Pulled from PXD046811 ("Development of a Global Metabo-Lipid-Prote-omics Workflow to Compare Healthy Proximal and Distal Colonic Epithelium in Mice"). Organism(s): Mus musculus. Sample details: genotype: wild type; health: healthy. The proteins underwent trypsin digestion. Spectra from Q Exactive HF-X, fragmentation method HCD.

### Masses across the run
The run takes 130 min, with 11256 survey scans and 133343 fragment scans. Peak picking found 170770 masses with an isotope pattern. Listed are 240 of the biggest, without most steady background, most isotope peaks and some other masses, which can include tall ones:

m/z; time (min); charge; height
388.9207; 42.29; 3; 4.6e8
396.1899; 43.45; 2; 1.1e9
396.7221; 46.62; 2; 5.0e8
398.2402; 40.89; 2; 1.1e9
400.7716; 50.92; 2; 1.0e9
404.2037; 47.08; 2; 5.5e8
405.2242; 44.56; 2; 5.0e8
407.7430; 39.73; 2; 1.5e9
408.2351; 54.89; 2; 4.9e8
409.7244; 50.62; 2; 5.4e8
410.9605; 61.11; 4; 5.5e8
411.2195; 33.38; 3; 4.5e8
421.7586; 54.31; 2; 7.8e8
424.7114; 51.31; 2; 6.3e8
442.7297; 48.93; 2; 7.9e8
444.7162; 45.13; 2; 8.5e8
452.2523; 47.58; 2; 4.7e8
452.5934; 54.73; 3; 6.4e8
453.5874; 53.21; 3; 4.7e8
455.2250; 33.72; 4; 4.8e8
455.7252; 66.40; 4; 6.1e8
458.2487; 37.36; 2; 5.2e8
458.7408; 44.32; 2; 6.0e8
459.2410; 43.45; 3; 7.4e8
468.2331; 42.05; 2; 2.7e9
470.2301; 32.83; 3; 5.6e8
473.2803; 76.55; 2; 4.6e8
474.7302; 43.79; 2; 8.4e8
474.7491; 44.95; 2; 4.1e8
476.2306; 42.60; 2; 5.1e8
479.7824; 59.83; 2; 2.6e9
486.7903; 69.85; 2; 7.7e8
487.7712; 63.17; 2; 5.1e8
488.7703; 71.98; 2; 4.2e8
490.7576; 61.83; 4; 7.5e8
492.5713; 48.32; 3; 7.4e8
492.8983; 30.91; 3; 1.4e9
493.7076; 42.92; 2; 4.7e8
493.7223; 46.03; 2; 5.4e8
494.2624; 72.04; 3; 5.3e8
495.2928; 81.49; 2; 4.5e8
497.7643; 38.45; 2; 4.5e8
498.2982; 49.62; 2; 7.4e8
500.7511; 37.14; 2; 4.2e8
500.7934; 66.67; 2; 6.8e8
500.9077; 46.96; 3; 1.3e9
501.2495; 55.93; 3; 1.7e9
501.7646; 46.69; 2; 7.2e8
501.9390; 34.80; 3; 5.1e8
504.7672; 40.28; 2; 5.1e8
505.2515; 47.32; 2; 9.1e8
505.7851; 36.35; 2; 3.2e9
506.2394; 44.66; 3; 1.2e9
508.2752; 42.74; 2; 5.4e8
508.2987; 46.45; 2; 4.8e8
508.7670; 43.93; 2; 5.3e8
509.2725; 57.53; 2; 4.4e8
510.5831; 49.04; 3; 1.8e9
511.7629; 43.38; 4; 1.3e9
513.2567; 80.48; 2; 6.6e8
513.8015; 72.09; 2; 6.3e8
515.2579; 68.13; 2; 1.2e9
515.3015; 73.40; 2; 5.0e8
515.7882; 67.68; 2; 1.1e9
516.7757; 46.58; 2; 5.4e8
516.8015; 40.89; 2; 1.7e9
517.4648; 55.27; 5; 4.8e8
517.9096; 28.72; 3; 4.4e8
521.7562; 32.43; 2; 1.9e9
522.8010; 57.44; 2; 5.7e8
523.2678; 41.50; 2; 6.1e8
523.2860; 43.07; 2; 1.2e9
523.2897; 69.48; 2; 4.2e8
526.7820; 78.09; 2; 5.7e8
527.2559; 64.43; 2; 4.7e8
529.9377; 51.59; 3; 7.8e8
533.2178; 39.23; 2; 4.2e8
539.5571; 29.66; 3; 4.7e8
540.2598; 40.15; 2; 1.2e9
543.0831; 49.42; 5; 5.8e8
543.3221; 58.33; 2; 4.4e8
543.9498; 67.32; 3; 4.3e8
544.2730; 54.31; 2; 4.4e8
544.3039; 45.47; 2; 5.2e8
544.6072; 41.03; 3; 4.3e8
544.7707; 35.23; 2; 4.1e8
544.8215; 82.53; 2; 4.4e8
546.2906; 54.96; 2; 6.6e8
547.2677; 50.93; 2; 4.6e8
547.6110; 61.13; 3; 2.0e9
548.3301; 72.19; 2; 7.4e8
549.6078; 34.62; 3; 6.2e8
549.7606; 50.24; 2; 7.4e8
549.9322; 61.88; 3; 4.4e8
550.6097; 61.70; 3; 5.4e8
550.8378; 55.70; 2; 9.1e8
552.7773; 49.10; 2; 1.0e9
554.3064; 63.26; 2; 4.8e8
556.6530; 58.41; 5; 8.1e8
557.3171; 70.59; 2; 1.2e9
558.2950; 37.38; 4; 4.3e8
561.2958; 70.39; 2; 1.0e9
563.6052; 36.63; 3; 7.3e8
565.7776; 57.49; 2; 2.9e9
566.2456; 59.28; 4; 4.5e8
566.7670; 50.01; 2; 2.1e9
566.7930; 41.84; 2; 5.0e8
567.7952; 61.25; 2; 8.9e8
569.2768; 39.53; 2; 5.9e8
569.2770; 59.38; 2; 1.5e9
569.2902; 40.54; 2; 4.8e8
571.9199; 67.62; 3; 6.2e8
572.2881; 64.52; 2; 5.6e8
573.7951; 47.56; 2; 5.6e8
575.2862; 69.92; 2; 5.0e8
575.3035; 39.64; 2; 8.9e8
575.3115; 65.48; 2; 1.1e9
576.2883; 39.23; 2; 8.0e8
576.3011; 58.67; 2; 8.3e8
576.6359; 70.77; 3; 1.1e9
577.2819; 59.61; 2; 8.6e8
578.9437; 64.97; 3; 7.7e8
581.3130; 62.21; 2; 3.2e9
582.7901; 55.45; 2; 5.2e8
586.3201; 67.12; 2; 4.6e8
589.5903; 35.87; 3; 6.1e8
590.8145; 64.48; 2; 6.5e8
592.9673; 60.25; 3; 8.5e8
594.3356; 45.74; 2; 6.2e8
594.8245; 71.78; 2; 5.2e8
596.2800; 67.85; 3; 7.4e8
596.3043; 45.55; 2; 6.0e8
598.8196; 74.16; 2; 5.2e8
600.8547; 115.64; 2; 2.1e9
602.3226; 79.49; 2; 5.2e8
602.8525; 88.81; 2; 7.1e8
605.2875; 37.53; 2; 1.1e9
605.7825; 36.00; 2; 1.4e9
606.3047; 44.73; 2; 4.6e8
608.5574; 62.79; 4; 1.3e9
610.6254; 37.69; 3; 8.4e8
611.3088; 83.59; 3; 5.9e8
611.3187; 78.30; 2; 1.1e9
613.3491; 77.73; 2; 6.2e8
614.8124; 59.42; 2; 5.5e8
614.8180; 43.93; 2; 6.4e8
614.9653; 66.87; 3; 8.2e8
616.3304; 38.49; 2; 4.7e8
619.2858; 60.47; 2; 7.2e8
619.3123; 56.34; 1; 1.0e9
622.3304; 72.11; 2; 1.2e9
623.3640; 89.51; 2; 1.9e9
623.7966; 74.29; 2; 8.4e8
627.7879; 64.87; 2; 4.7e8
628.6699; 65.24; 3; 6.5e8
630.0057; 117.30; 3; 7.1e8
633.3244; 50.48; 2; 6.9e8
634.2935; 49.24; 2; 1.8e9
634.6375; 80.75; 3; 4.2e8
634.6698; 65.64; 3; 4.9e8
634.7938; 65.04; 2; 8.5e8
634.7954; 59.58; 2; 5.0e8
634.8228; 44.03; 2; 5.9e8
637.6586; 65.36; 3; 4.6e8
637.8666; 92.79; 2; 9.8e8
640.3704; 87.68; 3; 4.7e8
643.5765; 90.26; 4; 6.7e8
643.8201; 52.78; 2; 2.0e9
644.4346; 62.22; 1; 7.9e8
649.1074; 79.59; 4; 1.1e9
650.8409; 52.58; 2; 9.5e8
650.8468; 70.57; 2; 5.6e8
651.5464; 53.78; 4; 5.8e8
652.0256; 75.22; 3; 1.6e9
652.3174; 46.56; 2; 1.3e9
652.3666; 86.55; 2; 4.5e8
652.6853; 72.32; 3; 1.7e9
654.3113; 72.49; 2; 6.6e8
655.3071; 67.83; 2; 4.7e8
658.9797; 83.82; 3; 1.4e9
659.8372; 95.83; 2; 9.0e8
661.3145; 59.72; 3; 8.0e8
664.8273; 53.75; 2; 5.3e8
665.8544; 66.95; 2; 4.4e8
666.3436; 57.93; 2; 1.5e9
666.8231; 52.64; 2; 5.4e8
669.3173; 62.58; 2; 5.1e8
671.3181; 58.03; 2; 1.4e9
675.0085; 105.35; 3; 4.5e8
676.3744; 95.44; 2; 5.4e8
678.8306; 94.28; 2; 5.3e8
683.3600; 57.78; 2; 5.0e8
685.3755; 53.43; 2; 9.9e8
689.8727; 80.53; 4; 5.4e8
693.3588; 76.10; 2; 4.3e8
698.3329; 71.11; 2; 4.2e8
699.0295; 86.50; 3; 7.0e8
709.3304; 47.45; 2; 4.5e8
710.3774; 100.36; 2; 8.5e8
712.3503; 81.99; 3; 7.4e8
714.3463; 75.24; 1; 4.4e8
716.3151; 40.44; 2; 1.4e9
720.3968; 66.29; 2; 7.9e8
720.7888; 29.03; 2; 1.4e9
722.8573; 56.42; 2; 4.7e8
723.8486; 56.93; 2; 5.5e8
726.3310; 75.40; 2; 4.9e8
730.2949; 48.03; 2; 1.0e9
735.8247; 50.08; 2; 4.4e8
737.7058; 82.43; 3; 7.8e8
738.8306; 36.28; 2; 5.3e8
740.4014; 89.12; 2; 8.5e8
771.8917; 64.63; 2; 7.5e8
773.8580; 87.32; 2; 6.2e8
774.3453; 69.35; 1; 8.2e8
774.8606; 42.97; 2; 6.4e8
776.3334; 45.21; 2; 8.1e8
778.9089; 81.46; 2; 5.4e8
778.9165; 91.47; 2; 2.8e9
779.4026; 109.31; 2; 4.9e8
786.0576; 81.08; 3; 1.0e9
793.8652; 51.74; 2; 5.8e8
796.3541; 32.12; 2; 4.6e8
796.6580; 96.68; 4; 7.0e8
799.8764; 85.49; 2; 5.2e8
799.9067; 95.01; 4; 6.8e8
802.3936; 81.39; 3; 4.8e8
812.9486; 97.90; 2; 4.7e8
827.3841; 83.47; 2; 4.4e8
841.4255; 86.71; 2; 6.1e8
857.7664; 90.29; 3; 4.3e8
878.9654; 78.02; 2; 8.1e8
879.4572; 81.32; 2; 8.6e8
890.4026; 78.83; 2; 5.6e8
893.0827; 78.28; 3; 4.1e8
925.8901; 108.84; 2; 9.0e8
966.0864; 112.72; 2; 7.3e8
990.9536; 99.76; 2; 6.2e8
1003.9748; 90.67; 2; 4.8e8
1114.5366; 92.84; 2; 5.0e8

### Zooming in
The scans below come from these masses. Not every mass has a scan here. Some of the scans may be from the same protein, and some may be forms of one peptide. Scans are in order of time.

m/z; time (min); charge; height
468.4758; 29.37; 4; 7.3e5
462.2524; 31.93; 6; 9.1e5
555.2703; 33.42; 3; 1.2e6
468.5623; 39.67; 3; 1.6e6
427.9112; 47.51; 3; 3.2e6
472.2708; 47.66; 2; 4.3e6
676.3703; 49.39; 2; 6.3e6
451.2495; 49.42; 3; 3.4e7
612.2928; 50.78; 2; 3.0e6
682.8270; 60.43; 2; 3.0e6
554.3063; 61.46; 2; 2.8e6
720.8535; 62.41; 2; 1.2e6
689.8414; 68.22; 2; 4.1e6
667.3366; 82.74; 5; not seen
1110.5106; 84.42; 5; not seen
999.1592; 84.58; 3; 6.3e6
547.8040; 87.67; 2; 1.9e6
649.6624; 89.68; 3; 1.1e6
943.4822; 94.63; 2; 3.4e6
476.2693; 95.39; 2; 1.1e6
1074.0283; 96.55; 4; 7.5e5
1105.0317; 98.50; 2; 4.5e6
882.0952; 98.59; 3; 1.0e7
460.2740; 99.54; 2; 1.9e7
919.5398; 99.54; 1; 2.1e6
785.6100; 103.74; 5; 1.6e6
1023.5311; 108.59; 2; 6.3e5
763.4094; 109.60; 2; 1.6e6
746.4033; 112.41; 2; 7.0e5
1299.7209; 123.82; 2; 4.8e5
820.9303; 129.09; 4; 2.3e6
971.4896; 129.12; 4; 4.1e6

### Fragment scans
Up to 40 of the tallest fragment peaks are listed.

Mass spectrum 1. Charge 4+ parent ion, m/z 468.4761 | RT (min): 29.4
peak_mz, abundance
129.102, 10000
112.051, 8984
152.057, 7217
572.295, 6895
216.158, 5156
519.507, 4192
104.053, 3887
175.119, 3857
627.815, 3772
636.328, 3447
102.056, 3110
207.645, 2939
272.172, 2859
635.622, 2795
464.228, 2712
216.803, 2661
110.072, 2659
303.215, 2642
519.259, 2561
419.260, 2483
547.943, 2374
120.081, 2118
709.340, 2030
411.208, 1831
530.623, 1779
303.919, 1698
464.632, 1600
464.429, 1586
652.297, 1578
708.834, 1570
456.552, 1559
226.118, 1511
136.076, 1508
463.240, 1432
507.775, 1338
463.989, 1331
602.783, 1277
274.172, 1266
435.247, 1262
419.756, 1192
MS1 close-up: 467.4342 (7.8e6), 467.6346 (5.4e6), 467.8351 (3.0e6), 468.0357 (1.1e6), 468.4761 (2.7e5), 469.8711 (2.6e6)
Peptide call: DNPKIETSHMDGTNRR
Posterior probability: 0.90
Lower-ranked matches: none found
Peaks accounted for:
m/z 102.056: imm. E
m/z 104.053: imm. M
m/z 110.072: imm. H
m/z 175.119: y1
m/z 411.208: y14^4
m/z 464.228: p-NH3^4
m/z 547.943: y14^3
m/z 652.297: y11^2
m/z 708.834: y12^2
m/z 709.340: y12^2 M+1

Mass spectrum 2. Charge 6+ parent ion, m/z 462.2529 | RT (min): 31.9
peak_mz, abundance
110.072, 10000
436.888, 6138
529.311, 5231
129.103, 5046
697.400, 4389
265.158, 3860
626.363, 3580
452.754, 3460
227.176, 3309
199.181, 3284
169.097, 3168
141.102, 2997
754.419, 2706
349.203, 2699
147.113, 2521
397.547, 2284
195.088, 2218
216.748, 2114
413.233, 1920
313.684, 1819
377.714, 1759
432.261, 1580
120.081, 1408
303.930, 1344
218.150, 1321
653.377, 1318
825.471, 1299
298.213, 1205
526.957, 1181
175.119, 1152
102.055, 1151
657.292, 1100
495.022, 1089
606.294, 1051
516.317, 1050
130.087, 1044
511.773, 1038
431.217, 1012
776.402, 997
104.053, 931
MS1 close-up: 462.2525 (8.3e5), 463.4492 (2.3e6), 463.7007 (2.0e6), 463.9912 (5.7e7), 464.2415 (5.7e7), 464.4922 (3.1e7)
Peptide call: GHSAQIAKPIRPGQHPAASPTHPGTVR
Posterior probability: 0.60
Lower-ranked matches: none found
Peaks accounted for:
m/z 110.072: imm. H
m/z 175.119: y1
m/z 195.088: b2
m/z 265.158: y5^2
m/z 397.547: y12^3
m/z 432.261: y4
m/z 511.773: y10^2
m/z 526.957: b15^3
m/z 529.311: y5
m/z 776.402: b8-NH3

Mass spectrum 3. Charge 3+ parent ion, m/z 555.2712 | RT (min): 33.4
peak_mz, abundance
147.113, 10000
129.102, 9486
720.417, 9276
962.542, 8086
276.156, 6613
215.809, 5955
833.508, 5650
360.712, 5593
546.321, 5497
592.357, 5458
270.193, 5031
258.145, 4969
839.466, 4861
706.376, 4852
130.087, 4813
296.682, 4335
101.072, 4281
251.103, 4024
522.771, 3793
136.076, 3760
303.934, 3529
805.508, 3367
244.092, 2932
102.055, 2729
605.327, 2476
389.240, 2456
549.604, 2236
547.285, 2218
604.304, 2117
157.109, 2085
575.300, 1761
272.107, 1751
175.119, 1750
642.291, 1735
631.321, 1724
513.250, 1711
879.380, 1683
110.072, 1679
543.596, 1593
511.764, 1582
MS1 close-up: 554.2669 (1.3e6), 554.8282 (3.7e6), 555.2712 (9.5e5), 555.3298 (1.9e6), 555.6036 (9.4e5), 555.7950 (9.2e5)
Peptide call: C[Pyro-carbamidomethyl]KQLESTQTESNKK
Posterior probability: 0.40
Lower-ranked matches: none found
Peaks accounted for:
m/z 101.072: imm. Q
m/z 102.055: imm. E
m/z 129.102: y1-H2O
m/z 130.087: y1-NH3
m/z 147.113: y1
m/z 272.107: b2
m/z 511.764: y9^2
m/z 513.250: b4
m/z 605.327: y5
m/z 642.291: b5
m/z 706.376: y6

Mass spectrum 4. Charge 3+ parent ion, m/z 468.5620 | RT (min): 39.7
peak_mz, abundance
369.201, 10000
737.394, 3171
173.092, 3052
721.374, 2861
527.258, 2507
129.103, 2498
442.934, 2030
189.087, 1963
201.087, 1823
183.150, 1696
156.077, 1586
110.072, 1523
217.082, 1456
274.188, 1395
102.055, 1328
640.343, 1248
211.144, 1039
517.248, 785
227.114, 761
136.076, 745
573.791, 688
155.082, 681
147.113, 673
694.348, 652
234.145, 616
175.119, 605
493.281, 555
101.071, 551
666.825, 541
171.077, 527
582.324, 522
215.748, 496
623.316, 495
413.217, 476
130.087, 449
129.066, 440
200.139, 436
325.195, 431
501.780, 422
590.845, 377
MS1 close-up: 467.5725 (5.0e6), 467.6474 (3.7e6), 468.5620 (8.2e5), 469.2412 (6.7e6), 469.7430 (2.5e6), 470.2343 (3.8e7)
Peptide call: GNTQATAHSFDVR
Posterior probability: 0.80
Lower-ranked matches: none found
Peaks accounted for:
m/z 101.071: imm. Q
m/z 110.072: imm. H
m/z 175.119: y1
m/z 274.188: y2
m/z 623.316: y5
Another precursor seems to contribute: AEPLNSVAH, 2+, precursor 469.24. Ions: y1 156.077, b2 201.087, y2 227.114, y4 413.217, y5 527.258, y6 640.343, y7 737.394

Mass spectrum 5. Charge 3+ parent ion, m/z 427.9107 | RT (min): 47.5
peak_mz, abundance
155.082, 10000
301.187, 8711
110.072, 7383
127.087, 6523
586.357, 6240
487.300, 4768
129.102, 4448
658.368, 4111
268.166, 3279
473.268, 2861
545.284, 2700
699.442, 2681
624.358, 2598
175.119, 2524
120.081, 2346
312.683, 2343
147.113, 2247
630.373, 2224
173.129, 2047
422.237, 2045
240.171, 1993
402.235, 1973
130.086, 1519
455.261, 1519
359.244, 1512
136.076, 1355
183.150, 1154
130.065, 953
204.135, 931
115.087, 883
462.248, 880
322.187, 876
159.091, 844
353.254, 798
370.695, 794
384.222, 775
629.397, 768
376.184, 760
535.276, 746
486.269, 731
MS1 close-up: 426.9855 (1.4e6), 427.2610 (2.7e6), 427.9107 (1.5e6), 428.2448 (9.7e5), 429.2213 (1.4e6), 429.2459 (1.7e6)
Peptide call: RTTWLHQALR
Posterior probability: 0.99
Lower-ranked matches: none found
Peaks accounted for:
m/z 110.072: imm. H
m/z 159.091: imm. W
m/z 175.119: y1
m/z 312.683: y5^2
m/z 359.244: y3
m/z 422.237: p-NH3^3
m/z 462.248: b7^2
m/z 487.300: y4
m/z 545.284: b4
m/z 624.358: y5
m/z 630.373: a5
m/z 658.368: b5
Another precursor seems to contribute: GPILATPGK, 2+, precursor 427.26. Ions: y1 147.113, b2 155.082, y2 204.135, b3 268.166, y3 301.187, y4 402.235, y6 586.357, y7 699.442

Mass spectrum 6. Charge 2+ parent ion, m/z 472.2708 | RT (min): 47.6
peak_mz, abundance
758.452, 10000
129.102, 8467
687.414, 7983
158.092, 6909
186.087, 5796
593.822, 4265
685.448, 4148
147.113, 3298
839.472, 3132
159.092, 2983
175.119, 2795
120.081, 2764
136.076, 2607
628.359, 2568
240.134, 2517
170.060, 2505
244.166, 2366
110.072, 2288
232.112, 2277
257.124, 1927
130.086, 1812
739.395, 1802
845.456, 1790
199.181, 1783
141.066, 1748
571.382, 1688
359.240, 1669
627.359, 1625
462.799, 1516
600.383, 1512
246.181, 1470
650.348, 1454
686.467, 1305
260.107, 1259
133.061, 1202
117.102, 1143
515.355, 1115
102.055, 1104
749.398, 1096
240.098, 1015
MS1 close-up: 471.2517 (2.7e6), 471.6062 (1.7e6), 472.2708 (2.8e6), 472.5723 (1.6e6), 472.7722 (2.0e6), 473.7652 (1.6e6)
Peptide call: NAASQLAIR
Posterior probability: 0.99
Lower-ranked matches: none found
Peaks accounted for:
m/z 158.092: a2
m/z 175.119: y1
m/z 186.087: b2
m/z 240.098: b3-NH3
m/z 257.124: b3
m/z 359.240: y3
m/z 600.383: y5
m/z 687.414: y6
m/z 758.452: y7

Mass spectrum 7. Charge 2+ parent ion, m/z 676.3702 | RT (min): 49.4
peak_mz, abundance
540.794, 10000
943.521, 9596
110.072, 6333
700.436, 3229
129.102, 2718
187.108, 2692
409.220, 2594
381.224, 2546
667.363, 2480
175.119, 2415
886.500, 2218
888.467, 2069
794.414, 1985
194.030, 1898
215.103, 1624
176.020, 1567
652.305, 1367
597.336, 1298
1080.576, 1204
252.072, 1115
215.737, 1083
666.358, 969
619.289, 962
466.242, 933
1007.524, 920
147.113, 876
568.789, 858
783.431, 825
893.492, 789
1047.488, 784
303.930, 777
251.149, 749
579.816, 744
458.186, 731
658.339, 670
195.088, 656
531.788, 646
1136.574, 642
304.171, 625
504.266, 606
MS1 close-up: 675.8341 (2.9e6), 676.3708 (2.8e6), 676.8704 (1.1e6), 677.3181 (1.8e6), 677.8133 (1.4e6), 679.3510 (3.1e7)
Peptide call: ASLHGGEPTTIIR
Posterior probability: 0.99
Lower-ranked matches: none found
Peaks accounted for:
m/z 110.072: imm. H
m/z 175.119: y1
m/z 195.088: int(HG)
m/z 251.149: int(LH)
m/z 381.224: a4
m/z 409.220: b4
m/z 466.242: b5
m/z 531.788: y10-H2O^2
m/z 540.794: y10^2
m/z 597.336: y11^2
m/z 652.305: b7
m/z 667.363: p-H2O^2
m/z 700.436: y6
m/z 886.500: y8
m/z 943.521: y9
m/z 1080.576: y10

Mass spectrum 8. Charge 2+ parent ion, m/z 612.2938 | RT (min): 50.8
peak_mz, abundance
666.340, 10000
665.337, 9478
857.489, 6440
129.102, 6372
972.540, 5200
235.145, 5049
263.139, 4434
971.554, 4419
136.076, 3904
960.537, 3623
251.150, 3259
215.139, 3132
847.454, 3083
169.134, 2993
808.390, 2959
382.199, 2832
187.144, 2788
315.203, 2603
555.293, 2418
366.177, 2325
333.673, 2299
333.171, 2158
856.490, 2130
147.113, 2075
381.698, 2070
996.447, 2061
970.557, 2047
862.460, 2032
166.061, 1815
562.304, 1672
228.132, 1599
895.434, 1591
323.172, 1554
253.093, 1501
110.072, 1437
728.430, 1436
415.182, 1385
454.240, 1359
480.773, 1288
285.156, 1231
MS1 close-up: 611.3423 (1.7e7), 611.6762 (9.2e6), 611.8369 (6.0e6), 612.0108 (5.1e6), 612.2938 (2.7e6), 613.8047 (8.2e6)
Peptide call: INGMSMETVNK
Posterior probability: 0.90
Lower-ranked matches: none found
Peaks accounted for:
m/z 129.102: y1-H2O
m/z 147.113: y1
m/z 228.132: b2
m/z 285.156: b3
m/z 808.390: y7
m/z 996.447: y9
Another precursor seems to contribute: ARPEPNPVIEGDLKPAK, 3+, precursor 611.01. Ions: y3 315.203, b4 454.240, b6 665.337, y7 728.430, y9 970.557

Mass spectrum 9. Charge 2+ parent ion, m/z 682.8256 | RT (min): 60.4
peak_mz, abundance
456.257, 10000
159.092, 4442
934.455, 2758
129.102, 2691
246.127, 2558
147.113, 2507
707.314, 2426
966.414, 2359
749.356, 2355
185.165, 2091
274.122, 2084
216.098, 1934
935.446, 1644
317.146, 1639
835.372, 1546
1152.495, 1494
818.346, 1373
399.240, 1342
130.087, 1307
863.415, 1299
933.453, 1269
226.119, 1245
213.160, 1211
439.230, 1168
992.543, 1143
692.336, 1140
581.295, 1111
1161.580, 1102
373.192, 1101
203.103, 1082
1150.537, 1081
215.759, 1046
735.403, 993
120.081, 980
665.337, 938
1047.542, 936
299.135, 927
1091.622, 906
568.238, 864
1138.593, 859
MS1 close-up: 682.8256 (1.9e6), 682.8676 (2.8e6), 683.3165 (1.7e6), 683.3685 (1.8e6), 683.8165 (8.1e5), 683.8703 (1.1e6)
Peptide call: VLWMQGSQQC[Carbamidomethyl]K
Posterior probability: 0.99
Lower-ranked matches: none found
Peaks accounted for:
m/z 129.102: y1-H2O
m/z 130.087: y1-NH3
m/z 147.113: y1
m/z 159.092: imm. W
m/z 185.165: a2
m/z 213.160: b2
m/z 399.240: b3
m/z 568.238: y9-NH3^2
m/z 707.314: y6
m/z 818.346: y7-NH3
m/z 835.372: y7
m/z 966.414: y8
m/z 1152.495: y9

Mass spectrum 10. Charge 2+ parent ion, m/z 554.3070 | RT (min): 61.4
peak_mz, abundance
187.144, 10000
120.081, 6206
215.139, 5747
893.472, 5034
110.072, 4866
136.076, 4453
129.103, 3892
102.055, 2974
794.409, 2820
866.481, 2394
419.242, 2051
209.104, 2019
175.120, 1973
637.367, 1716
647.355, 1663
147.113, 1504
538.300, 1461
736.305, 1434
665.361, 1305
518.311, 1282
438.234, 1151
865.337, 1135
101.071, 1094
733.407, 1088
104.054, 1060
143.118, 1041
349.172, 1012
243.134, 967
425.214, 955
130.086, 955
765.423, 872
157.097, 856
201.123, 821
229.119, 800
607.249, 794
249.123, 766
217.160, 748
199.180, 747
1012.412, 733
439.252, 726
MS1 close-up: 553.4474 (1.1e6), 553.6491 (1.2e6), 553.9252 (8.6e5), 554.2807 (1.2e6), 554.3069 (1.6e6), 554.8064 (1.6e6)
Peptide call: TLVENLYQK
Posterior probability: 0.99
Lower-ranked matches: none found
Peaks accounted for:
m/z 101.071: imm. Q
m/z 102.055: imm. E
m/z 129.103: y1-H2O
m/z 130.086: y1-NH3
m/z 136.076: imm. Y
m/z 147.113: y1
m/z 187.144: a2
m/z 215.139: b2
m/z 438.234: y3
m/z 665.361: y5
m/z 794.409: y6
m/z 893.472: y7
Another precursor seems to contribute: HAPLVEFEEEESDK, 3+, precursor 553.59. Ions: b2 209.104, y3 349.172, b4 419.242, b5 518.311, b6 647.355, y6 736.305, y7 865.337, y8 1012.412

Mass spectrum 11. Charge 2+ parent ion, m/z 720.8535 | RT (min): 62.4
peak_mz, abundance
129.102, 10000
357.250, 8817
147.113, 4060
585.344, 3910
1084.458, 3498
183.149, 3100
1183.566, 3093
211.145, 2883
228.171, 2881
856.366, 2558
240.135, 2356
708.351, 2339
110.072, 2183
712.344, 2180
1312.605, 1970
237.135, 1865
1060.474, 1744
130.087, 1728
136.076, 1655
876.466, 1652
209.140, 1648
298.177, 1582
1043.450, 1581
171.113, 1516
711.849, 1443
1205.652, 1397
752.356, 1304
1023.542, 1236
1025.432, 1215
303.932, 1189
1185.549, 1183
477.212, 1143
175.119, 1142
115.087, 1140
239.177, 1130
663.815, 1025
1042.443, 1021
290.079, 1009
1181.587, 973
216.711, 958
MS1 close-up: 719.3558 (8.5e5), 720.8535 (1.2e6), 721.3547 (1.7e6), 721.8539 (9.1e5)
Peptide call: KEC[Carbamidomethyl]FYQPMPLK
Posterior probability: 0.99
Lower-ranked matches: none found
Peaks accounted for:
m/z 129.102: y1-H2O
m/z 130.087: y1-NH3
m/z 136.076: imm. Y
m/z 147.113: y1
m/z 183.149: int(PL-CO)
m/z 211.145: int(PL)
m/z 240.135: b2-H2O
m/z 290.079: int(EC[Carbamidomethyl])
m/z 357.250: y3
m/z 477.212: b7^2
m/z 585.344: y5
m/z 711.849: p-H2O^2
m/z 712.344: p-NH3^2
m/z 856.366: b6
m/z 876.466: y7
m/z 1023.542: y8
m/z 1084.458: b8
m/z 1183.566: y9
m/z 1312.605: y10

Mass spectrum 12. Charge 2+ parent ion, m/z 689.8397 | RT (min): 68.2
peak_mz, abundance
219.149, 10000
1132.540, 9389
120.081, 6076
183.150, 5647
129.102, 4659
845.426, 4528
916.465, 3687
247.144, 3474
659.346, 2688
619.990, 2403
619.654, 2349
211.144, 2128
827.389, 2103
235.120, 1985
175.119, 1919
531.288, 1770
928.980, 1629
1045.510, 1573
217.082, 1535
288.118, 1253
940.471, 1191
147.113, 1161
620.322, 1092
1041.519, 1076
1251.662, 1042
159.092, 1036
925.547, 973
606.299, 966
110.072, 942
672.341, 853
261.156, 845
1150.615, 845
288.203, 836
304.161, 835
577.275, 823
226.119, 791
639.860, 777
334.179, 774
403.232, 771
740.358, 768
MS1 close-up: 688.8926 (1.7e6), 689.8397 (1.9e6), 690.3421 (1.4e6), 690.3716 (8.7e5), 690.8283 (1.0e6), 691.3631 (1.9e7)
Peptide call: FVSEAWQQVER
Posterior probability: 0.99
Lower-ranked matches: none found
Peaks accounted for:
m/z 120.081: imm. F
m/z 159.092: imm. W
m/z 175.119: y1
m/z 217.082: int(SE)
m/z 219.149: a2
m/z 247.144: b2
m/z 288.118: int(SEA)
m/z 304.161: y2
m/z 334.179: b3
m/z 403.232: y3
m/z 531.288: y4
m/z 659.346: y5
m/z 845.426: y6
m/z 916.465: y7
m/z 1045.510: y8
m/z 1132.540: y9

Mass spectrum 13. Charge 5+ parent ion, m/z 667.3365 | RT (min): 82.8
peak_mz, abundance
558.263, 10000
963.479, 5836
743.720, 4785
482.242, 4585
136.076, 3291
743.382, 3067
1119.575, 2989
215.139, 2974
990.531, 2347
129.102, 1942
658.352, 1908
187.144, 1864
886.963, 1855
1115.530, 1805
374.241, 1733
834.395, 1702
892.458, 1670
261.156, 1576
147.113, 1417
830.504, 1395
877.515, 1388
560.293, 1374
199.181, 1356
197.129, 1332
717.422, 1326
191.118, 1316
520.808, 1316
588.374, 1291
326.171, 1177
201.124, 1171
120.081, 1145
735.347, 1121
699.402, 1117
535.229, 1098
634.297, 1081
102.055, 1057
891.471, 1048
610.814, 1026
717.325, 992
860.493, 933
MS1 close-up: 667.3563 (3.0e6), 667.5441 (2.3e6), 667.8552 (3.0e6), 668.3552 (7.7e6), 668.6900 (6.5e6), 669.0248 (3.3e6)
Peptide call: HAYYVTVEAAPYWLQKPQSHLYGPGETAR
Posterior probability: 0.60
Lower-ranked matches: none found
Peaks accounted for:
m/z 102.055: imm. E
m/z 136.076: imm. Y
m/z 482.242: y9^2
m/z 535.229: b4
m/z 634.297: b5
m/z 717.325: b6-H2O
m/z 735.347: b6
m/z 743.382: y19^3
m/z 743.720: y19^3 M+1
m/z 891.471: y16^2
m/z 963.479: y9

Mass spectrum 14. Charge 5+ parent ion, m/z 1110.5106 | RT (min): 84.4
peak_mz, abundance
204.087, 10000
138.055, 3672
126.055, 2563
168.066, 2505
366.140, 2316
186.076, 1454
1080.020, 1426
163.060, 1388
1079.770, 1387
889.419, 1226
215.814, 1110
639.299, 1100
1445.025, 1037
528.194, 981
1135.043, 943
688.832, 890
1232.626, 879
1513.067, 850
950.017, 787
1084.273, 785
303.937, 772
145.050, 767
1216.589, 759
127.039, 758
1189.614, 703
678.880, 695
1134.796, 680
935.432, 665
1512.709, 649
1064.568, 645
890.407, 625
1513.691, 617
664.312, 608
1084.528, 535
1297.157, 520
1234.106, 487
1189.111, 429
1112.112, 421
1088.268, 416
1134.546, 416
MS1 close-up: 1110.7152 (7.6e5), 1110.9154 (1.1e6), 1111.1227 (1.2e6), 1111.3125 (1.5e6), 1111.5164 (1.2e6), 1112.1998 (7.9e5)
Peptide call: unidentified

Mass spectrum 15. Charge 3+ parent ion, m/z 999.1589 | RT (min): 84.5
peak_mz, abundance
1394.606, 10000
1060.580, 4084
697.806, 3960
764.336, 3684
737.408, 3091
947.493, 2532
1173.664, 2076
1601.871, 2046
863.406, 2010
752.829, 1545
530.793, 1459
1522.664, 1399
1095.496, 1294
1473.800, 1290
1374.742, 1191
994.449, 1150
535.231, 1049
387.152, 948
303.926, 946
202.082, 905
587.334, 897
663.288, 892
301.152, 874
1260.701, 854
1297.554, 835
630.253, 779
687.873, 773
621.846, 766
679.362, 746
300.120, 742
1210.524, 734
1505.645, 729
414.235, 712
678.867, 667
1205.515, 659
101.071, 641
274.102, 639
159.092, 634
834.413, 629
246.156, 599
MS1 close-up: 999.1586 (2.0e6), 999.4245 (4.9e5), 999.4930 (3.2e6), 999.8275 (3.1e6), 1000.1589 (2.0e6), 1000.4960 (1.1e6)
Peptide call: YRIEQGSLILSNVQPSDTMVTQC[Carbamidomethyl]EAR
Posterior probability: 0.99
Lower-ranked matches: none found
Peaks accounted for:
m/z 101.071: imm. Q
m/z 202.082: int(SN)
m/z 246.156: y2
m/z 300.120: int(PSD)
m/z 301.152: int(SNV)
m/z 414.235: int(LSNV)
m/z 530.793: b9^2
m/z 535.231: y4
m/z 587.334: b10^2
m/z 621.846: b11-H2O^2
m/z 663.288: y5
m/z 678.867: b12-H2O^2
m/z 679.362: b12-NH3^2
m/z 687.873: b12^2
m/z 697.806: y12^2
m/z 737.408: b13^2
m/z 752.829: y13-H2O^2
m/z 764.336: y6
m/z 834.413: b7
m/z 863.406: y7
m/z 947.493: b8
m/z 994.449: y8
m/z 1060.580: b9
m/z 1095.496: y9
m/z 1173.664: b10
m/z 1210.524: y10
m/z 1260.701: b11
m/z 1297.554: y11
m/z 1374.742: b12
m/z 1394.606: y12
m/z 1473.800: b13
m/z 1505.645: y13-NH3
m/z 1522.664: y13
m/z 1601.871: b14

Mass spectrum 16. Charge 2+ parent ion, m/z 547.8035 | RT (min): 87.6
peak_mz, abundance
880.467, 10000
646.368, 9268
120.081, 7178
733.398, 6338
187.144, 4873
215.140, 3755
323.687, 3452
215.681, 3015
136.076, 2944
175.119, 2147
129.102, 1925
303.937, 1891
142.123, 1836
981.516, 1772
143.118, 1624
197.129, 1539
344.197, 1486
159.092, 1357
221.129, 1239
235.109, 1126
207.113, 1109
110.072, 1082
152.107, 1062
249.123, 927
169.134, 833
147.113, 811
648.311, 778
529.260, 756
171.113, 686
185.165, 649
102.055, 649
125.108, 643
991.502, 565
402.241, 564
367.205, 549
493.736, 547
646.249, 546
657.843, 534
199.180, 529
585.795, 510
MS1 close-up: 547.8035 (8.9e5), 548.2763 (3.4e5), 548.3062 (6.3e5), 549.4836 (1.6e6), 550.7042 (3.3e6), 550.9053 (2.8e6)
Peptide call: LTFSPFQVR
Posterior probability: 0.99
Lower-ranked matches: none found
Peaks accounted for:
m/z 120.081: imm. F
m/z 175.119: y1
m/z 187.144: a2
m/z 197.129: b2-H2O
m/z 207.113: int(FS-CO)
m/z 215.140: b2
m/z 221.129: int(TF-CO)
m/z 235.109: int(FS)
m/z 249.123: int(TF)
m/z 323.687: y5^2
m/z 344.197: b3-H2O
m/z 367.205: y6^2
m/z 646.368: y5
m/z 733.398: y6
m/z 880.467: y7
m/z 981.516: y8

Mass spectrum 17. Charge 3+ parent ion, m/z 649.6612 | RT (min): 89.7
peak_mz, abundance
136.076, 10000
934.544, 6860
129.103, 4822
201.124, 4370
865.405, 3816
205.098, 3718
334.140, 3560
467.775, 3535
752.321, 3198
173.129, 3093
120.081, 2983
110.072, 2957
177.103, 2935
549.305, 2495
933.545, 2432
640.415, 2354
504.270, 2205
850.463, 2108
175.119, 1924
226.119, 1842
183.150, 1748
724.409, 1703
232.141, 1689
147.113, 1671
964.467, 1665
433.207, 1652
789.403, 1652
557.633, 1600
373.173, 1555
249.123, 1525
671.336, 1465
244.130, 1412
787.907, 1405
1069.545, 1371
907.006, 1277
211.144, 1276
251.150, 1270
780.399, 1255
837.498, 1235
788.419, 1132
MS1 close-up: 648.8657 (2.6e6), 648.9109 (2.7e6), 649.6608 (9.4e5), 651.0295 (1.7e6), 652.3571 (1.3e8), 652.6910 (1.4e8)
Peptide call: DKELYTQN[Deamidated]GILHMLDR
Posterior probability: 0.50
Lower-ranked matches: none found
Peaks accounted for:
m/z 110.072: imm. H
m/z 136.076: imm. Y
m/z 175.119: y1
m/z 226.119: b2-H2O
m/z 244.130: b2
m/z 373.173: b3
m/z 671.336: y5
m/z 787.907: y13^2
m/z 1069.545: y9

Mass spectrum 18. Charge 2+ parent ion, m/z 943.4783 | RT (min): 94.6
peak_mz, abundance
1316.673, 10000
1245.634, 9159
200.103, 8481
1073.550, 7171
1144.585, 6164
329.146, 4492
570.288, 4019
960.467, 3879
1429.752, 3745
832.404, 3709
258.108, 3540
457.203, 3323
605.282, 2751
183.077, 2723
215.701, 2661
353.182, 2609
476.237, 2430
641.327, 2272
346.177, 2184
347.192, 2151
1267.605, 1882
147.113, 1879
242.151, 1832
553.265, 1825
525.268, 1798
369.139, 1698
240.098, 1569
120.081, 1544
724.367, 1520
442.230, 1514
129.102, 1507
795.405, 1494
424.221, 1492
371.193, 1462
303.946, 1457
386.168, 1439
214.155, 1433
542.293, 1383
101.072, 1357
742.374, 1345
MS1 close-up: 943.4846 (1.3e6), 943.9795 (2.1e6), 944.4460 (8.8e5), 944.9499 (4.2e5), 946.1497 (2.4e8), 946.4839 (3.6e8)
Peptide call: AQEQLATALQNLEEAEK
Posterior probability: 0.99
Lower-ranked matches: none found
Peaks accounted for:
m/z 101.072: imm. Q
m/z 129.102: y1-H2O
m/z 147.113: y1
m/z 183.077: b2-NH3
m/z 200.103: b2
m/z 214.155: int(QL-CO)
m/z 240.098: int(QE-H2O)
m/z 242.151: int(QL)
m/z 258.108: int(QE)
m/z 329.146: b3
m/z 347.192: y3
m/z 353.182: int(EQL-H2O)
m/z 371.193: int(EQL)
m/z 386.168: int(QEQ)
m/z 442.230: int(EQLA)
m/z 457.203: b4
m/z 476.237: y4
m/z 542.293: a5
m/z 553.265: b5-NH3
m/z 570.288: b5
m/z 605.282: y5
m/z 641.327: b6
m/z 724.367: b7-H2O
m/z 742.374: b7
m/z 795.405: b8-H2O
m/z 832.404: y7
m/z 960.467: y8
m/z 1073.550: y9
m/z 1144.585: y10
m/z 1245.634: y11
m/z 1316.673: y12
m/z 1429.752: y13

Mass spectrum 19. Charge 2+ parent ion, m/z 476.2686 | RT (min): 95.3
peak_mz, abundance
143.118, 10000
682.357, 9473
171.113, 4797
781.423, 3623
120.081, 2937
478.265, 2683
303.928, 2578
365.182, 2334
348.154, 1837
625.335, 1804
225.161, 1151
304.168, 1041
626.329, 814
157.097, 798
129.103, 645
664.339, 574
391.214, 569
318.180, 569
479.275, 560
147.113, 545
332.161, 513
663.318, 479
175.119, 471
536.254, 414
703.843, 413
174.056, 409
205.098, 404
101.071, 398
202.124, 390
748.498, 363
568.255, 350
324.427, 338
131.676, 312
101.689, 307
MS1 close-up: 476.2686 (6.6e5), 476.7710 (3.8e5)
Peptide call: GLVGFLW[Dioxidation]K
Posterior probability: 0.90
Lower-ranked matches: none found
Peaks accounted for:
m/z 120.081: imm. F
m/z 129.103: y1-H2O
m/z 143.118: a2
m/z 147.113: y1
m/z 157.097: int(VG)
m/z 171.113: b2
m/z 205.098: int(GF)
m/z 304.168: int(VGF)
m/z 318.180: int(GFL)
m/z 332.161: int(LW[Dioxidation])
m/z 348.154: y2-NH3
m/z 365.182: y2
m/z 391.214: y6^2
m/z 478.265: y3
m/z 536.254: int(GFLW[Dioxidation])
m/z 625.335: y4
m/z 682.357: y5
m/z 781.423: y6

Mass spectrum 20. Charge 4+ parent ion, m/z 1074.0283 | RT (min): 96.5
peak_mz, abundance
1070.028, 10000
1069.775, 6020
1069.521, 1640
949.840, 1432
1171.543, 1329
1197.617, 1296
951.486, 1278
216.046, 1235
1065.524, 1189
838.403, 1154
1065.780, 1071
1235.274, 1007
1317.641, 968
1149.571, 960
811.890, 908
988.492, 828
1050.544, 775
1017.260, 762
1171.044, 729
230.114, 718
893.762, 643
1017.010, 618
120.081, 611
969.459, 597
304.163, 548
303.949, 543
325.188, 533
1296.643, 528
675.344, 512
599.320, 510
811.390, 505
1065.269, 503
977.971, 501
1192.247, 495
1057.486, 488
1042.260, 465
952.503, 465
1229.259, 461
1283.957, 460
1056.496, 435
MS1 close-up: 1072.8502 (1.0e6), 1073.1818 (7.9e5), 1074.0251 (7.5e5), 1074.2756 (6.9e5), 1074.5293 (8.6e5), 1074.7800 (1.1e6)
Peptide call: QTITFQEC[Carbamidomethyl]AHDDARPALPSTQQLSVDSVFVLYNKEER
Posterior probability: 0.90
Lower-ranked matches: none found
Peaks accounted for:
m/z 120.081: imm. F
m/z 230.114: b2
m/z 304.163: y2
m/z 325.188: b3-H2O
m/z 599.320: y9^2
m/z 675.344: y5
m/z 838.403: y6
m/z 949.840: y25^3
m/z 951.486: y7
m/z 969.459: b17-NH3^2
m/z 977.971: b17^2
m/z 1050.544: y8
m/z 1069.521: p-H2O^4
m/z 1069.775: p-NH3^4
m/z 1070.028: p-NH3^4 M+1
m/z 1192.247: y31^3
m/z 1197.617: y9
m/z 1283.957: y33^3
m/z 1317.641: y34^3

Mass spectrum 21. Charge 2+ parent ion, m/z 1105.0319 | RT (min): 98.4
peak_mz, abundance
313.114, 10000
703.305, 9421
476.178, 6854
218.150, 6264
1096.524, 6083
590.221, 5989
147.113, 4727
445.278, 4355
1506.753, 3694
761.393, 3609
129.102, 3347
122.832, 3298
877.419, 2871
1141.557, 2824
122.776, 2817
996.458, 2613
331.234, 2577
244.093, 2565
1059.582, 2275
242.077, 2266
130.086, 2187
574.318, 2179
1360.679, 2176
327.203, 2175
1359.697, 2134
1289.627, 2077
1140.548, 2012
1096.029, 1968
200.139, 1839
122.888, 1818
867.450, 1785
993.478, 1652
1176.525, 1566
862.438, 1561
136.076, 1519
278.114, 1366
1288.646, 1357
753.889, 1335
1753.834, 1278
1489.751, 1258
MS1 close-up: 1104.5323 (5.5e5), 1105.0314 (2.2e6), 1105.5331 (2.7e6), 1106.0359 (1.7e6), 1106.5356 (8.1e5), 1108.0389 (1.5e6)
Peptide call: SN[Ammonia-loss]GAYNIFANDRESIENLAK
Posterior probability: 0.70
Lower-ranked matches: none found
Peaks accounted for:
m/z 129.102: y1-H2O
m/z 130.086: y1-NH3
m/z 136.076: imm. Y
m/z 147.113: y1
m/z 200.139: y2-H2O
m/z 218.150: y2
m/z 242.077: b3
m/z 244.093: int(EN)
m/z 278.114: int(YN)
m/z 313.114: b4
m/z 331.234: y3
m/z 445.278: y4
m/z 476.178: b5
m/z 574.318: y5
m/z 590.221: b6
m/z 703.305: b7
m/z 753.889: y13^2
m/z 867.450: y15^2
m/z 996.458: b18^2
m/z 1059.582: y9
m/z 1096.029: p-H2O^2
m/z 1096.524: p-NH3^2
m/z 1288.646: y11
m/z 1359.697: y12
m/z 1506.753: y13

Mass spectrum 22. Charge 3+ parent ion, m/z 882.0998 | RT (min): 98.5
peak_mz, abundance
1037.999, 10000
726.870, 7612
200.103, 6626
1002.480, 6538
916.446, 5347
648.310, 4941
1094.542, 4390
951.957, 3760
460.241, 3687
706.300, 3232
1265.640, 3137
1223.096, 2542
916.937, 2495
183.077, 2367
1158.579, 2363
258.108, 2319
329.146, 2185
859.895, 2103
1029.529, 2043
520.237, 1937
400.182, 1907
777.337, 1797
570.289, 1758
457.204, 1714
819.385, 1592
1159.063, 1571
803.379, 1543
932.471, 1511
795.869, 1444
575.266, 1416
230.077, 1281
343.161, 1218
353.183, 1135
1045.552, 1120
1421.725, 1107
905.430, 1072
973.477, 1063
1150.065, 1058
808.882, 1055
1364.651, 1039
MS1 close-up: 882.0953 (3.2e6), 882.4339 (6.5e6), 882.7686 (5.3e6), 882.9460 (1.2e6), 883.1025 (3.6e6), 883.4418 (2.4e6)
Relative to scan 18, this peptide measures about 758.34 Da heavier. The peaks in common include that scan's b2, b3, b4 and b5. Shifted by that mass: scan 18's y1 to 905.430 (y8 here).
Peptide call: AQEQLATALQNLEEAEKAADESER
Posterior probability: 0.99
Lower-ranked matches: none found
Peaks accounted for:
m/z 183.077: b2-NH3
m/z 200.103: b2
m/z 258.108: int(QE)
m/z 329.146: b3
m/z 457.204: b4
m/z 520.237: y4
m/z 570.289: b5
m/z 706.300: y6
m/z 777.337: y7
m/z 795.869: y14^2
m/z 859.895: y15^2
m/z 905.430: y8
m/z 916.446: y16^2
m/z 951.957: y17^2
m/z 1002.480: y18^2
m/z 1037.999: y19^2
m/z 1094.542: y20^2
m/z 1150.065: y21-NH3^2
m/z 1158.579: y21^2
m/z 1223.096: y22^2

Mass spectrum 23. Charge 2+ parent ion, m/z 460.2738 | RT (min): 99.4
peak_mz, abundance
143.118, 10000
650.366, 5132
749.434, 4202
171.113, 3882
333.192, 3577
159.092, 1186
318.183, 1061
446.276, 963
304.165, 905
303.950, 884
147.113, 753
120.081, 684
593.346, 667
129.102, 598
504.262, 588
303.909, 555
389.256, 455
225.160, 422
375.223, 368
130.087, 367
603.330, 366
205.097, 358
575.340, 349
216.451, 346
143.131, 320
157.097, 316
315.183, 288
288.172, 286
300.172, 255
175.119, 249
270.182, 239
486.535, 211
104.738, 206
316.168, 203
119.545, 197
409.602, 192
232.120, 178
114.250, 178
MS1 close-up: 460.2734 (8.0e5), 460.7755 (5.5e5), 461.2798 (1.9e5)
Relative to scan 19, the neutral mass is about 31.99 Da lighter. The peaks in common include that scan's b2 and y1. Shifted by that mass: scan 19's y2 to 333.192, y3 to 446.276, y4 to 593.346, y5 to 650.366, y6 to 749.434.
Peptide call: GLVGFLWK
Posterior probability: 0.99
Lower-ranked matches: none found
Peaks accounted for:
m/z 120.081: imm. F
m/z 129.102: y1-H2O
m/z 130.087: y1-NH3
m/z 143.118: a2
m/z 147.113: y1
m/z 157.097: int(VG)
m/z 159.092: imm. W
m/z 171.113: b2
m/z 205.097: int(GF)
m/z 270.182: b3
m/z 300.172: int(LW)
m/z 304.165: int(VGF)
m/z 315.183: y2-H2O
m/z 316.168: y2-NH3
m/z 318.183: int(GFL)
m/z 333.192: y2
m/z 375.223: y6^2
m/z 446.276: y3
m/z 504.262: int(GFLW)
m/z 593.346: y4
m/z 650.366: y5
m/z 749.434: y6

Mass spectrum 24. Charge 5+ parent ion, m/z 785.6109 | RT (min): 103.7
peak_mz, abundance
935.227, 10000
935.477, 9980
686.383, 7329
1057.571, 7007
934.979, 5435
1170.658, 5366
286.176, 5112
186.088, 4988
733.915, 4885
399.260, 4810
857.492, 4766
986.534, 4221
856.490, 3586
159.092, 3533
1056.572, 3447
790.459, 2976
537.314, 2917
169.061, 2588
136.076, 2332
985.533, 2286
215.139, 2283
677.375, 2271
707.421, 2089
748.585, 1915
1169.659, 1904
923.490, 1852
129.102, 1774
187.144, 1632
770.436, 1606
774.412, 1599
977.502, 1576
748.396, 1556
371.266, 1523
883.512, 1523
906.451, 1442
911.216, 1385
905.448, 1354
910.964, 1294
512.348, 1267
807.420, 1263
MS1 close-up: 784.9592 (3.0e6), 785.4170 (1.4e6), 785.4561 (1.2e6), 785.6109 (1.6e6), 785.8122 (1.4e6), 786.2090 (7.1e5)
Peptide call: none found
Several fragments fit a peptide of similar m/z: TIAIIAEGIPEALTR, 2+, precursor 784.46. Ions: b2 215.139, b3 286.176, b4 399.260, b5 512.348, y6 686.383, y8 856.490, y9 985.533, y10 1056.572, y11 1169.659

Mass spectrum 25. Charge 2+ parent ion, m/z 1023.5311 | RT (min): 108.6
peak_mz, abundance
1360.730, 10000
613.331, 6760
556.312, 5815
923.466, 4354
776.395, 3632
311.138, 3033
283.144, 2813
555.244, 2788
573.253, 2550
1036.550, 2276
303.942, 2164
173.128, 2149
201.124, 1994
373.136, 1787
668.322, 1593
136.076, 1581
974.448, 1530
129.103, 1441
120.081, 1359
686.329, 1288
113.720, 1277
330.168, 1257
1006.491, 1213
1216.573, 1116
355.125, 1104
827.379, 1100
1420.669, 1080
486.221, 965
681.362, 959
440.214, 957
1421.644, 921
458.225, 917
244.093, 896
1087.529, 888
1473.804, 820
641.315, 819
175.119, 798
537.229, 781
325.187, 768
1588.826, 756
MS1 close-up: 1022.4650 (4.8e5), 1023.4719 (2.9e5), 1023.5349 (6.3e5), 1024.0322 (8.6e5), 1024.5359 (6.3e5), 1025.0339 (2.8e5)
Peptide call: SLEGADLPNLLFYGPPGTGK
Posterior probability: 0.99
Lower-ranked matches: none found
Peaks accounted for:
m/z 120.081: imm. F
m/z 129.103: y1-H2O
m/z 136.076: imm. Y
m/z 173.128: a2
m/z 201.124: b2
m/z 244.093: int(GAD)
m/z 325.187: int(LPN)
m/z 330.168: b3
m/z 373.136: int(EGAD)
m/z 440.214: b5-H2O
m/z 458.225: b5
m/z 555.244: b6-H2O
m/z 556.312: y6
m/z 573.253: b6
m/z 613.331: y7
m/z 668.322: b7-H2O
m/z 776.395: y8
m/z 923.466: y9
m/z 1036.550: y10
m/z 1360.730: y13
m/z 1473.804: y14
Another precursor seems to contribute: YFVSEGFELFC[Carbamidomethyl]AQSFSK, 2+, precursor 1023.47. Ions: b2 311.138, y7 827.379, y8 974.448, y9 1087.529, y10 1216.573, y12 1420.669

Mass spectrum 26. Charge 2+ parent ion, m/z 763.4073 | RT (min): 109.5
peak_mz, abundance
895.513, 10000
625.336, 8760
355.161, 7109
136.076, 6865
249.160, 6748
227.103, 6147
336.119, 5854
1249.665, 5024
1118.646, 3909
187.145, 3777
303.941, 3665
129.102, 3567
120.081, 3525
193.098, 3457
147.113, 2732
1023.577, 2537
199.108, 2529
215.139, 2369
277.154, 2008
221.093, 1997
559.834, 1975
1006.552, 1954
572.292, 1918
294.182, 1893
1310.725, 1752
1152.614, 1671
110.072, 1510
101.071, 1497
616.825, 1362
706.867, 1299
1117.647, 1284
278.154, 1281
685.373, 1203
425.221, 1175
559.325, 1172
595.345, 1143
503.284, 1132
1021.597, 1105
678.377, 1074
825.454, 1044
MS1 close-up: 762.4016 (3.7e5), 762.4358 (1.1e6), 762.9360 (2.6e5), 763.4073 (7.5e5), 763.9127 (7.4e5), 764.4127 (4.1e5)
Peptide call: IYPEQPIIFFMK
Posterior probability: 0.99
Lower-ranked matches: none found
Peaks accounted for:
m/z 101.071: imm. Q
m/z 120.081: imm. F
m/z 129.102: y1-H2O
m/z 136.076: imm. Y
m/z 147.113: y1
m/z 199.108: int(PE-CO)
m/z 227.103: int(PE)
m/z 249.160: a2
m/z 277.154: b2
m/z 278.154: y2
m/z 355.161: int(PEQ)
m/z 425.221: y3
m/z 572.292: y4
m/z 616.825: y10-NH3^2
m/z 625.336: y10^2
m/z 685.373: y5
m/z 706.867: y11^2
m/z 895.513: y7
m/z 1006.552: y8-NH3
m/z 1023.577: y8
m/z 1152.614: y9
m/z 1249.665: y10

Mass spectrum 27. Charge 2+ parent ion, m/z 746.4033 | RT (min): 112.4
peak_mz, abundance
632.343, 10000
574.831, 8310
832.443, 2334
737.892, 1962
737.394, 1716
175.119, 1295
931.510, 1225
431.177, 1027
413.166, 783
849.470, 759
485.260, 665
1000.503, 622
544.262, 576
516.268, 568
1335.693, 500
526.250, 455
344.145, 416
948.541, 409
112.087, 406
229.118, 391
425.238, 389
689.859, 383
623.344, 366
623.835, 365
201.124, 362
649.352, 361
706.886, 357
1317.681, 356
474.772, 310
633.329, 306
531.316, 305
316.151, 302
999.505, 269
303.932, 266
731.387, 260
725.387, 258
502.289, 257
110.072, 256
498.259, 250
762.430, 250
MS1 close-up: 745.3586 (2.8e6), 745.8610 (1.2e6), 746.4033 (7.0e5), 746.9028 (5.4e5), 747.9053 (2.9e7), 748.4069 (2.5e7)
Peptide call: LDDSLVSLFGNRR
Posterior probability: 0.99
Lower-ranked matches: none found
Peaks accounted for:
m/z 112.087: imm. R-NH3
m/z 175.119: y1
m/z 201.124: a2
m/z 229.118: b2
m/z 316.151: a3
m/z 344.145: b3
m/z 413.166: b4-H2O
m/z 425.238: y7^2
m/z 431.177: b4
m/z 474.772: y8^2
m/z 485.260: y4-NH3
m/z 502.289: y4
m/z 516.268: a5
m/z 526.250: b5-H2O
m/z 531.316: y9^2
m/z 544.262: b5
m/z 574.831: y10^2
m/z 623.344: y11-H2O^2
m/z 623.835: y11-NH3^2
m/z 632.343: y11^2
m/z 649.352: y5
m/z 689.859: y12^2
m/z 737.394: p-H2O^2
m/z 737.892: p-NH3^2
m/z 832.443: y7-NH3
m/z 849.470: y7
m/z 931.510: y8-NH3
m/z 948.541: y8
m/z 1317.681: b12

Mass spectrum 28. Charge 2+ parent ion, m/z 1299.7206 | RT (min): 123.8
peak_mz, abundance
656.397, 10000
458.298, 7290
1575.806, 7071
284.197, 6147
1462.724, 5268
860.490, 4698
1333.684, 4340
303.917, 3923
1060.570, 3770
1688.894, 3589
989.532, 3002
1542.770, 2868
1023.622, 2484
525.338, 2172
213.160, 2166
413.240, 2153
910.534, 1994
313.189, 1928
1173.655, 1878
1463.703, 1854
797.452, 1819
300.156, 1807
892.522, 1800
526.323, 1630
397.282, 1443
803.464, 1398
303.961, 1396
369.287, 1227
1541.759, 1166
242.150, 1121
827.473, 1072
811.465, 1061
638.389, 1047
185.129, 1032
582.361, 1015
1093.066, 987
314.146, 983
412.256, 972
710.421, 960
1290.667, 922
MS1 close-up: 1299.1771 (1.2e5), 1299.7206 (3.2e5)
Peptide call: LVALQGQSLILEC[Carbamidomethyl]IAEGFPTPTIK
Posterior probability: 0.99
Lower-ranked matches: none found
Peaks accounted for:
m/z 185.129: int(AL)
m/z 213.160: b2
m/z 242.150: int(LQ)
m/z 284.197: b3
m/z 313.189: int(ALQ)
m/z 314.146: int(QGQ)
m/z 369.287: a4
m/z 397.282: b4
m/z 412.256: int(VALQ)
m/z 458.298: y4
m/z 525.338: b5
m/z 582.361: b6
m/z 638.389: y6-H2O
m/z 656.397: y6
m/z 710.421: b7
m/z 797.452: b8
m/z 803.464: y7
m/z 860.490: y8
m/z 892.522: b9-H2O
m/z 910.534: b9
m/z 989.532: y9
m/z 1023.622: b10
m/z 1060.570: y10
m/z 1093.066: y20-NH3^2
m/z 1173.655: y11
m/z 1333.684: y12
m/z 1462.724: y13
m/z 1575.806: y14
m/z 1688.894: y15
Another precursor seems to contribute: DLAILLGMLDPVEKDANNMPVTAR, 2+, precursor 1298.68. Ions: b3 300.156, b4 413.240, b5 526.323, b8 827.473

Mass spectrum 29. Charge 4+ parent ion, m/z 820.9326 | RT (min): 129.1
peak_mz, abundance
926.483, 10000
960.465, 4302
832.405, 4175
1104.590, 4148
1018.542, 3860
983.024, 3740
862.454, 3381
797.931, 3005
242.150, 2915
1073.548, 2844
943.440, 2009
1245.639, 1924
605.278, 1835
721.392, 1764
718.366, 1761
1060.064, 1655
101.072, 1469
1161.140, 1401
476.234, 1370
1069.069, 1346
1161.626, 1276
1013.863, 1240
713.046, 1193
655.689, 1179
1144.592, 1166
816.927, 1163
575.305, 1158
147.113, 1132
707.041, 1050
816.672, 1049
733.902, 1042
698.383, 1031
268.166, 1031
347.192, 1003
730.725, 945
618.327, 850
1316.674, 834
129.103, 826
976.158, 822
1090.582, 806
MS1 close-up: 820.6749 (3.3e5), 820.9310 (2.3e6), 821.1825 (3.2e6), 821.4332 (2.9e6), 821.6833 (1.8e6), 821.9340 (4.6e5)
Against scan 18, this peptide measures about 1394.76 Da heavier. Shared peaks include scan 18's y4, y5, y7, y8, y9, y10, y11 and y12.
Peptide call: RIQLLEEELDRAQEQLATALQNLEEAEK
Posterior probability: 0.98
Lower-ranked matches: none found
Peaks accounted for:
m/z 101.072: imm. Q
m/z 129.103: y1-H2O
m/z 147.113: y1
m/z 242.150: int(IQ)
m/z 347.192: y3
m/z 476.234: y4
m/z 575.305: b14^3
m/z 605.278: y5
m/z 655.689: b16^3
m/z 698.383: b11^2
m/z 713.046: b18^3
m/z 718.366: y6
m/z 733.902: b12^2
m/z 797.931: b13^2
m/z 816.672: p-NH3^4
m/z 816.927: p-NH3^4 M+1
m/z 832.405: y7
m/z 862.454: b14^2
m/z 926.483: b15^2
m/z 943.440: y8-NH3
m/z 960.465: y8
m/z 983.024: b16^2
m/z 1018.542: b17^2
m/z 1060.064: b18-H2O^2
m/z 1069.069: b18^2
m/z 1073.548: y9
m/z 1104.590: b19^2
m/z 1144.592: y10
m/z 1245.639: y11
m/z 1316.674: y12

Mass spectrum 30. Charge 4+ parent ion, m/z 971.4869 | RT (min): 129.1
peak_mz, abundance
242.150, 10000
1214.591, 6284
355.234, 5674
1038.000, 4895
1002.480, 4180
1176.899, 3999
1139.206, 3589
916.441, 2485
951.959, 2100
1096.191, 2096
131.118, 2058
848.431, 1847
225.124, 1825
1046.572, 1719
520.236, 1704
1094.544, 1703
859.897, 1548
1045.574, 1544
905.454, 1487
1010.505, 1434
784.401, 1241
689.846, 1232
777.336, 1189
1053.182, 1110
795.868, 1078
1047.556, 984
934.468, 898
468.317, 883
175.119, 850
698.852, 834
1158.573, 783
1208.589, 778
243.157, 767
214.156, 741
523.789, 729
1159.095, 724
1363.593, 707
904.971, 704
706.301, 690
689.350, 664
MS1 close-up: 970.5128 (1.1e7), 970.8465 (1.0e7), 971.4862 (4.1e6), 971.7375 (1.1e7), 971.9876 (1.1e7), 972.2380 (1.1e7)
Compared with scan 22, the neutral mass is about 1238.64 Da heavier. The peaks in common include scan 22's y14^2, y15^2, y16^2, y17^2, y18^2, y19^2, y20^2 and y21^2.
Peptide call: IQLLEEELDRAQEQLATALQNLEEAEKAADESER
Posterior probability: 0.99
Lower-ranked matches: none found
Peaks accounted for:
m/z 175.119: y1
m/z 214.156: a2
m/z 225.124: b2-NH3
m/z 242.150: b2
m/z 355.234: b3
m/z 468.317: b4
m/z 520.236: y4
m/z 706.301: y6
m/z 777.336: y7
m/z 784.401: b13^2
m/z 795.868: y14^2
m/z 848.431: b14^2
m/z 859.897: y15^2
m/z 904.971: b15^2
m/z 916.441: y16^2
m/z 951.959: y17^2
m/z 1002.480: y18^2
m/z 1038.000: y19^2
m/z 1053.182: y28^3
m/z 1094.544: y20^2
m/z 1096.191: y29^3
m/z 1139.206: y30^3
m/z 1158.573: y21^2
m/z 1176.899: y31^3
m/z 1214.591: y32^3
m/z 1363.593: y12

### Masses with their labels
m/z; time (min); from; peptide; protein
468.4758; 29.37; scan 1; DNPKIETSHMDGTNRR; Nid1
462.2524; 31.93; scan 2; GHSAQIAKPIRPGQHPAASPTHPGTVR (uncertain); Kif5b, if the peptide is right
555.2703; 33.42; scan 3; C[Pyro-carbamidomethyl]KQLESTQTESNKK (only a guess); Kif5b, if the peptide is right
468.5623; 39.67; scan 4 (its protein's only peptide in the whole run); GNTQATAHSFDVR (uncertain); Odr4, if the peptide is right (rests on one peptide)
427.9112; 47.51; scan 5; RTTWLHQALR; Ctbp1
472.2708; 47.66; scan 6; NAASQLAIR; Mrpl45
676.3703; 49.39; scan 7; ASLHGGEPTTIIR; Nid1
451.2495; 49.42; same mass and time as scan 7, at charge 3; ASLHGGEPTTIIR; Nid1
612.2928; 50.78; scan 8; INGMSMETVNK; L1cam
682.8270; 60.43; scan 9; VLWMQGSQQC[Carbamidomethyl]K; Txnip
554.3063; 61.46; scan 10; TLVENLYQK; A4gnt
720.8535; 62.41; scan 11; KEC[Carbamidomethyl]FYQPMPLK; Tmed5
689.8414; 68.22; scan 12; FVSEAWQQVER; Mcrip2
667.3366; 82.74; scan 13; HAYYVTVEAAPYWLQKPQSHLYGPGETAR (uncertain); L1cam, if the peptide is right
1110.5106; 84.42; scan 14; no label; -
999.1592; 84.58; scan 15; YRIEQGSLILSNVQPSDTMVTQC[Carbamidomethyl]EAR; a variant or close relative of L1cam
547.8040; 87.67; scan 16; LTFSPFQVR; Man2c1
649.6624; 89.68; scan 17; DKELYTQN[Deamidated]GILHMLDR (only a guess); Ssu72, if the peptide is right
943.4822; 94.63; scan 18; AQEQLATALQNLEEAEK; Tpm4
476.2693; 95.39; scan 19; GLVGFLW[Dioxidation]K; Nid1
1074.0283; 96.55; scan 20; QTITFQEC[Carbamidomethyl]AHDDARPALPSTQQLSVDSVFVLYNKEER; Nid1
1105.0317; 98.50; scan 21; SN[Ammonia-loss]GAYNIFANDRESIENLAK (uncertain); Nid1, if the peptide is right
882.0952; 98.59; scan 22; AQEQLATALQNLEEAEKAADESER; Tpm4
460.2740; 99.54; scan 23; GLVGFLWK; Nid1
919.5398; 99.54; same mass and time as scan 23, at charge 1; GLVGFLWK; Nid1
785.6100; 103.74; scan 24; no label; -
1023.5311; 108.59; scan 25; SLEGADLPNLLFYGPPGTGK; Rfc4
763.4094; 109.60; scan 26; IYPEQPIIFFMK; A4gnt
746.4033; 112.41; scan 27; LDDSLVSLFGNRR; Prdx5
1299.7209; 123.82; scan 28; LVALQGQSLILEC[Carbamidomethyl]IAEGFPTPTIK; L1cam
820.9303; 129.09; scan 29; RIQLLEEELDRAQEQLATALQNLEEAEK; Tpm4
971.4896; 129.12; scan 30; IQLLEEELDRAQEQLATALQNLEEAEKAADESER; Tpm4

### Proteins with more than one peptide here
- Scans 1, 7, 19, 20 and 23: 4 peptides of Nidogen-1 (Nid1, P10493). These scans cover residues 224-231, 609-645, 1003-1015 and 1084-1099 of its 1245 residues. Scan 21 may belong here too.
- Scans 8, 15 and 28: 3 peptides of Neural cell adhesion molecule L1 (L1cam, P11627) or of its close relatives. Scan 13 may belong here too.
- Scans 10 and 26: 2 peptides of Alpha-1,4-N-acetylglucosaminyltransferase (A4gnt, Q14BT6). These scans cover residues 78-89 and 307-315 of its 341 residues.
- Scans 18, 22, 29 and 30: 4 peptides of Tropomyosin alpha-4 chain (Tpm4, Q6IRU2). These scans cover residues 55-89 of its 248 residues.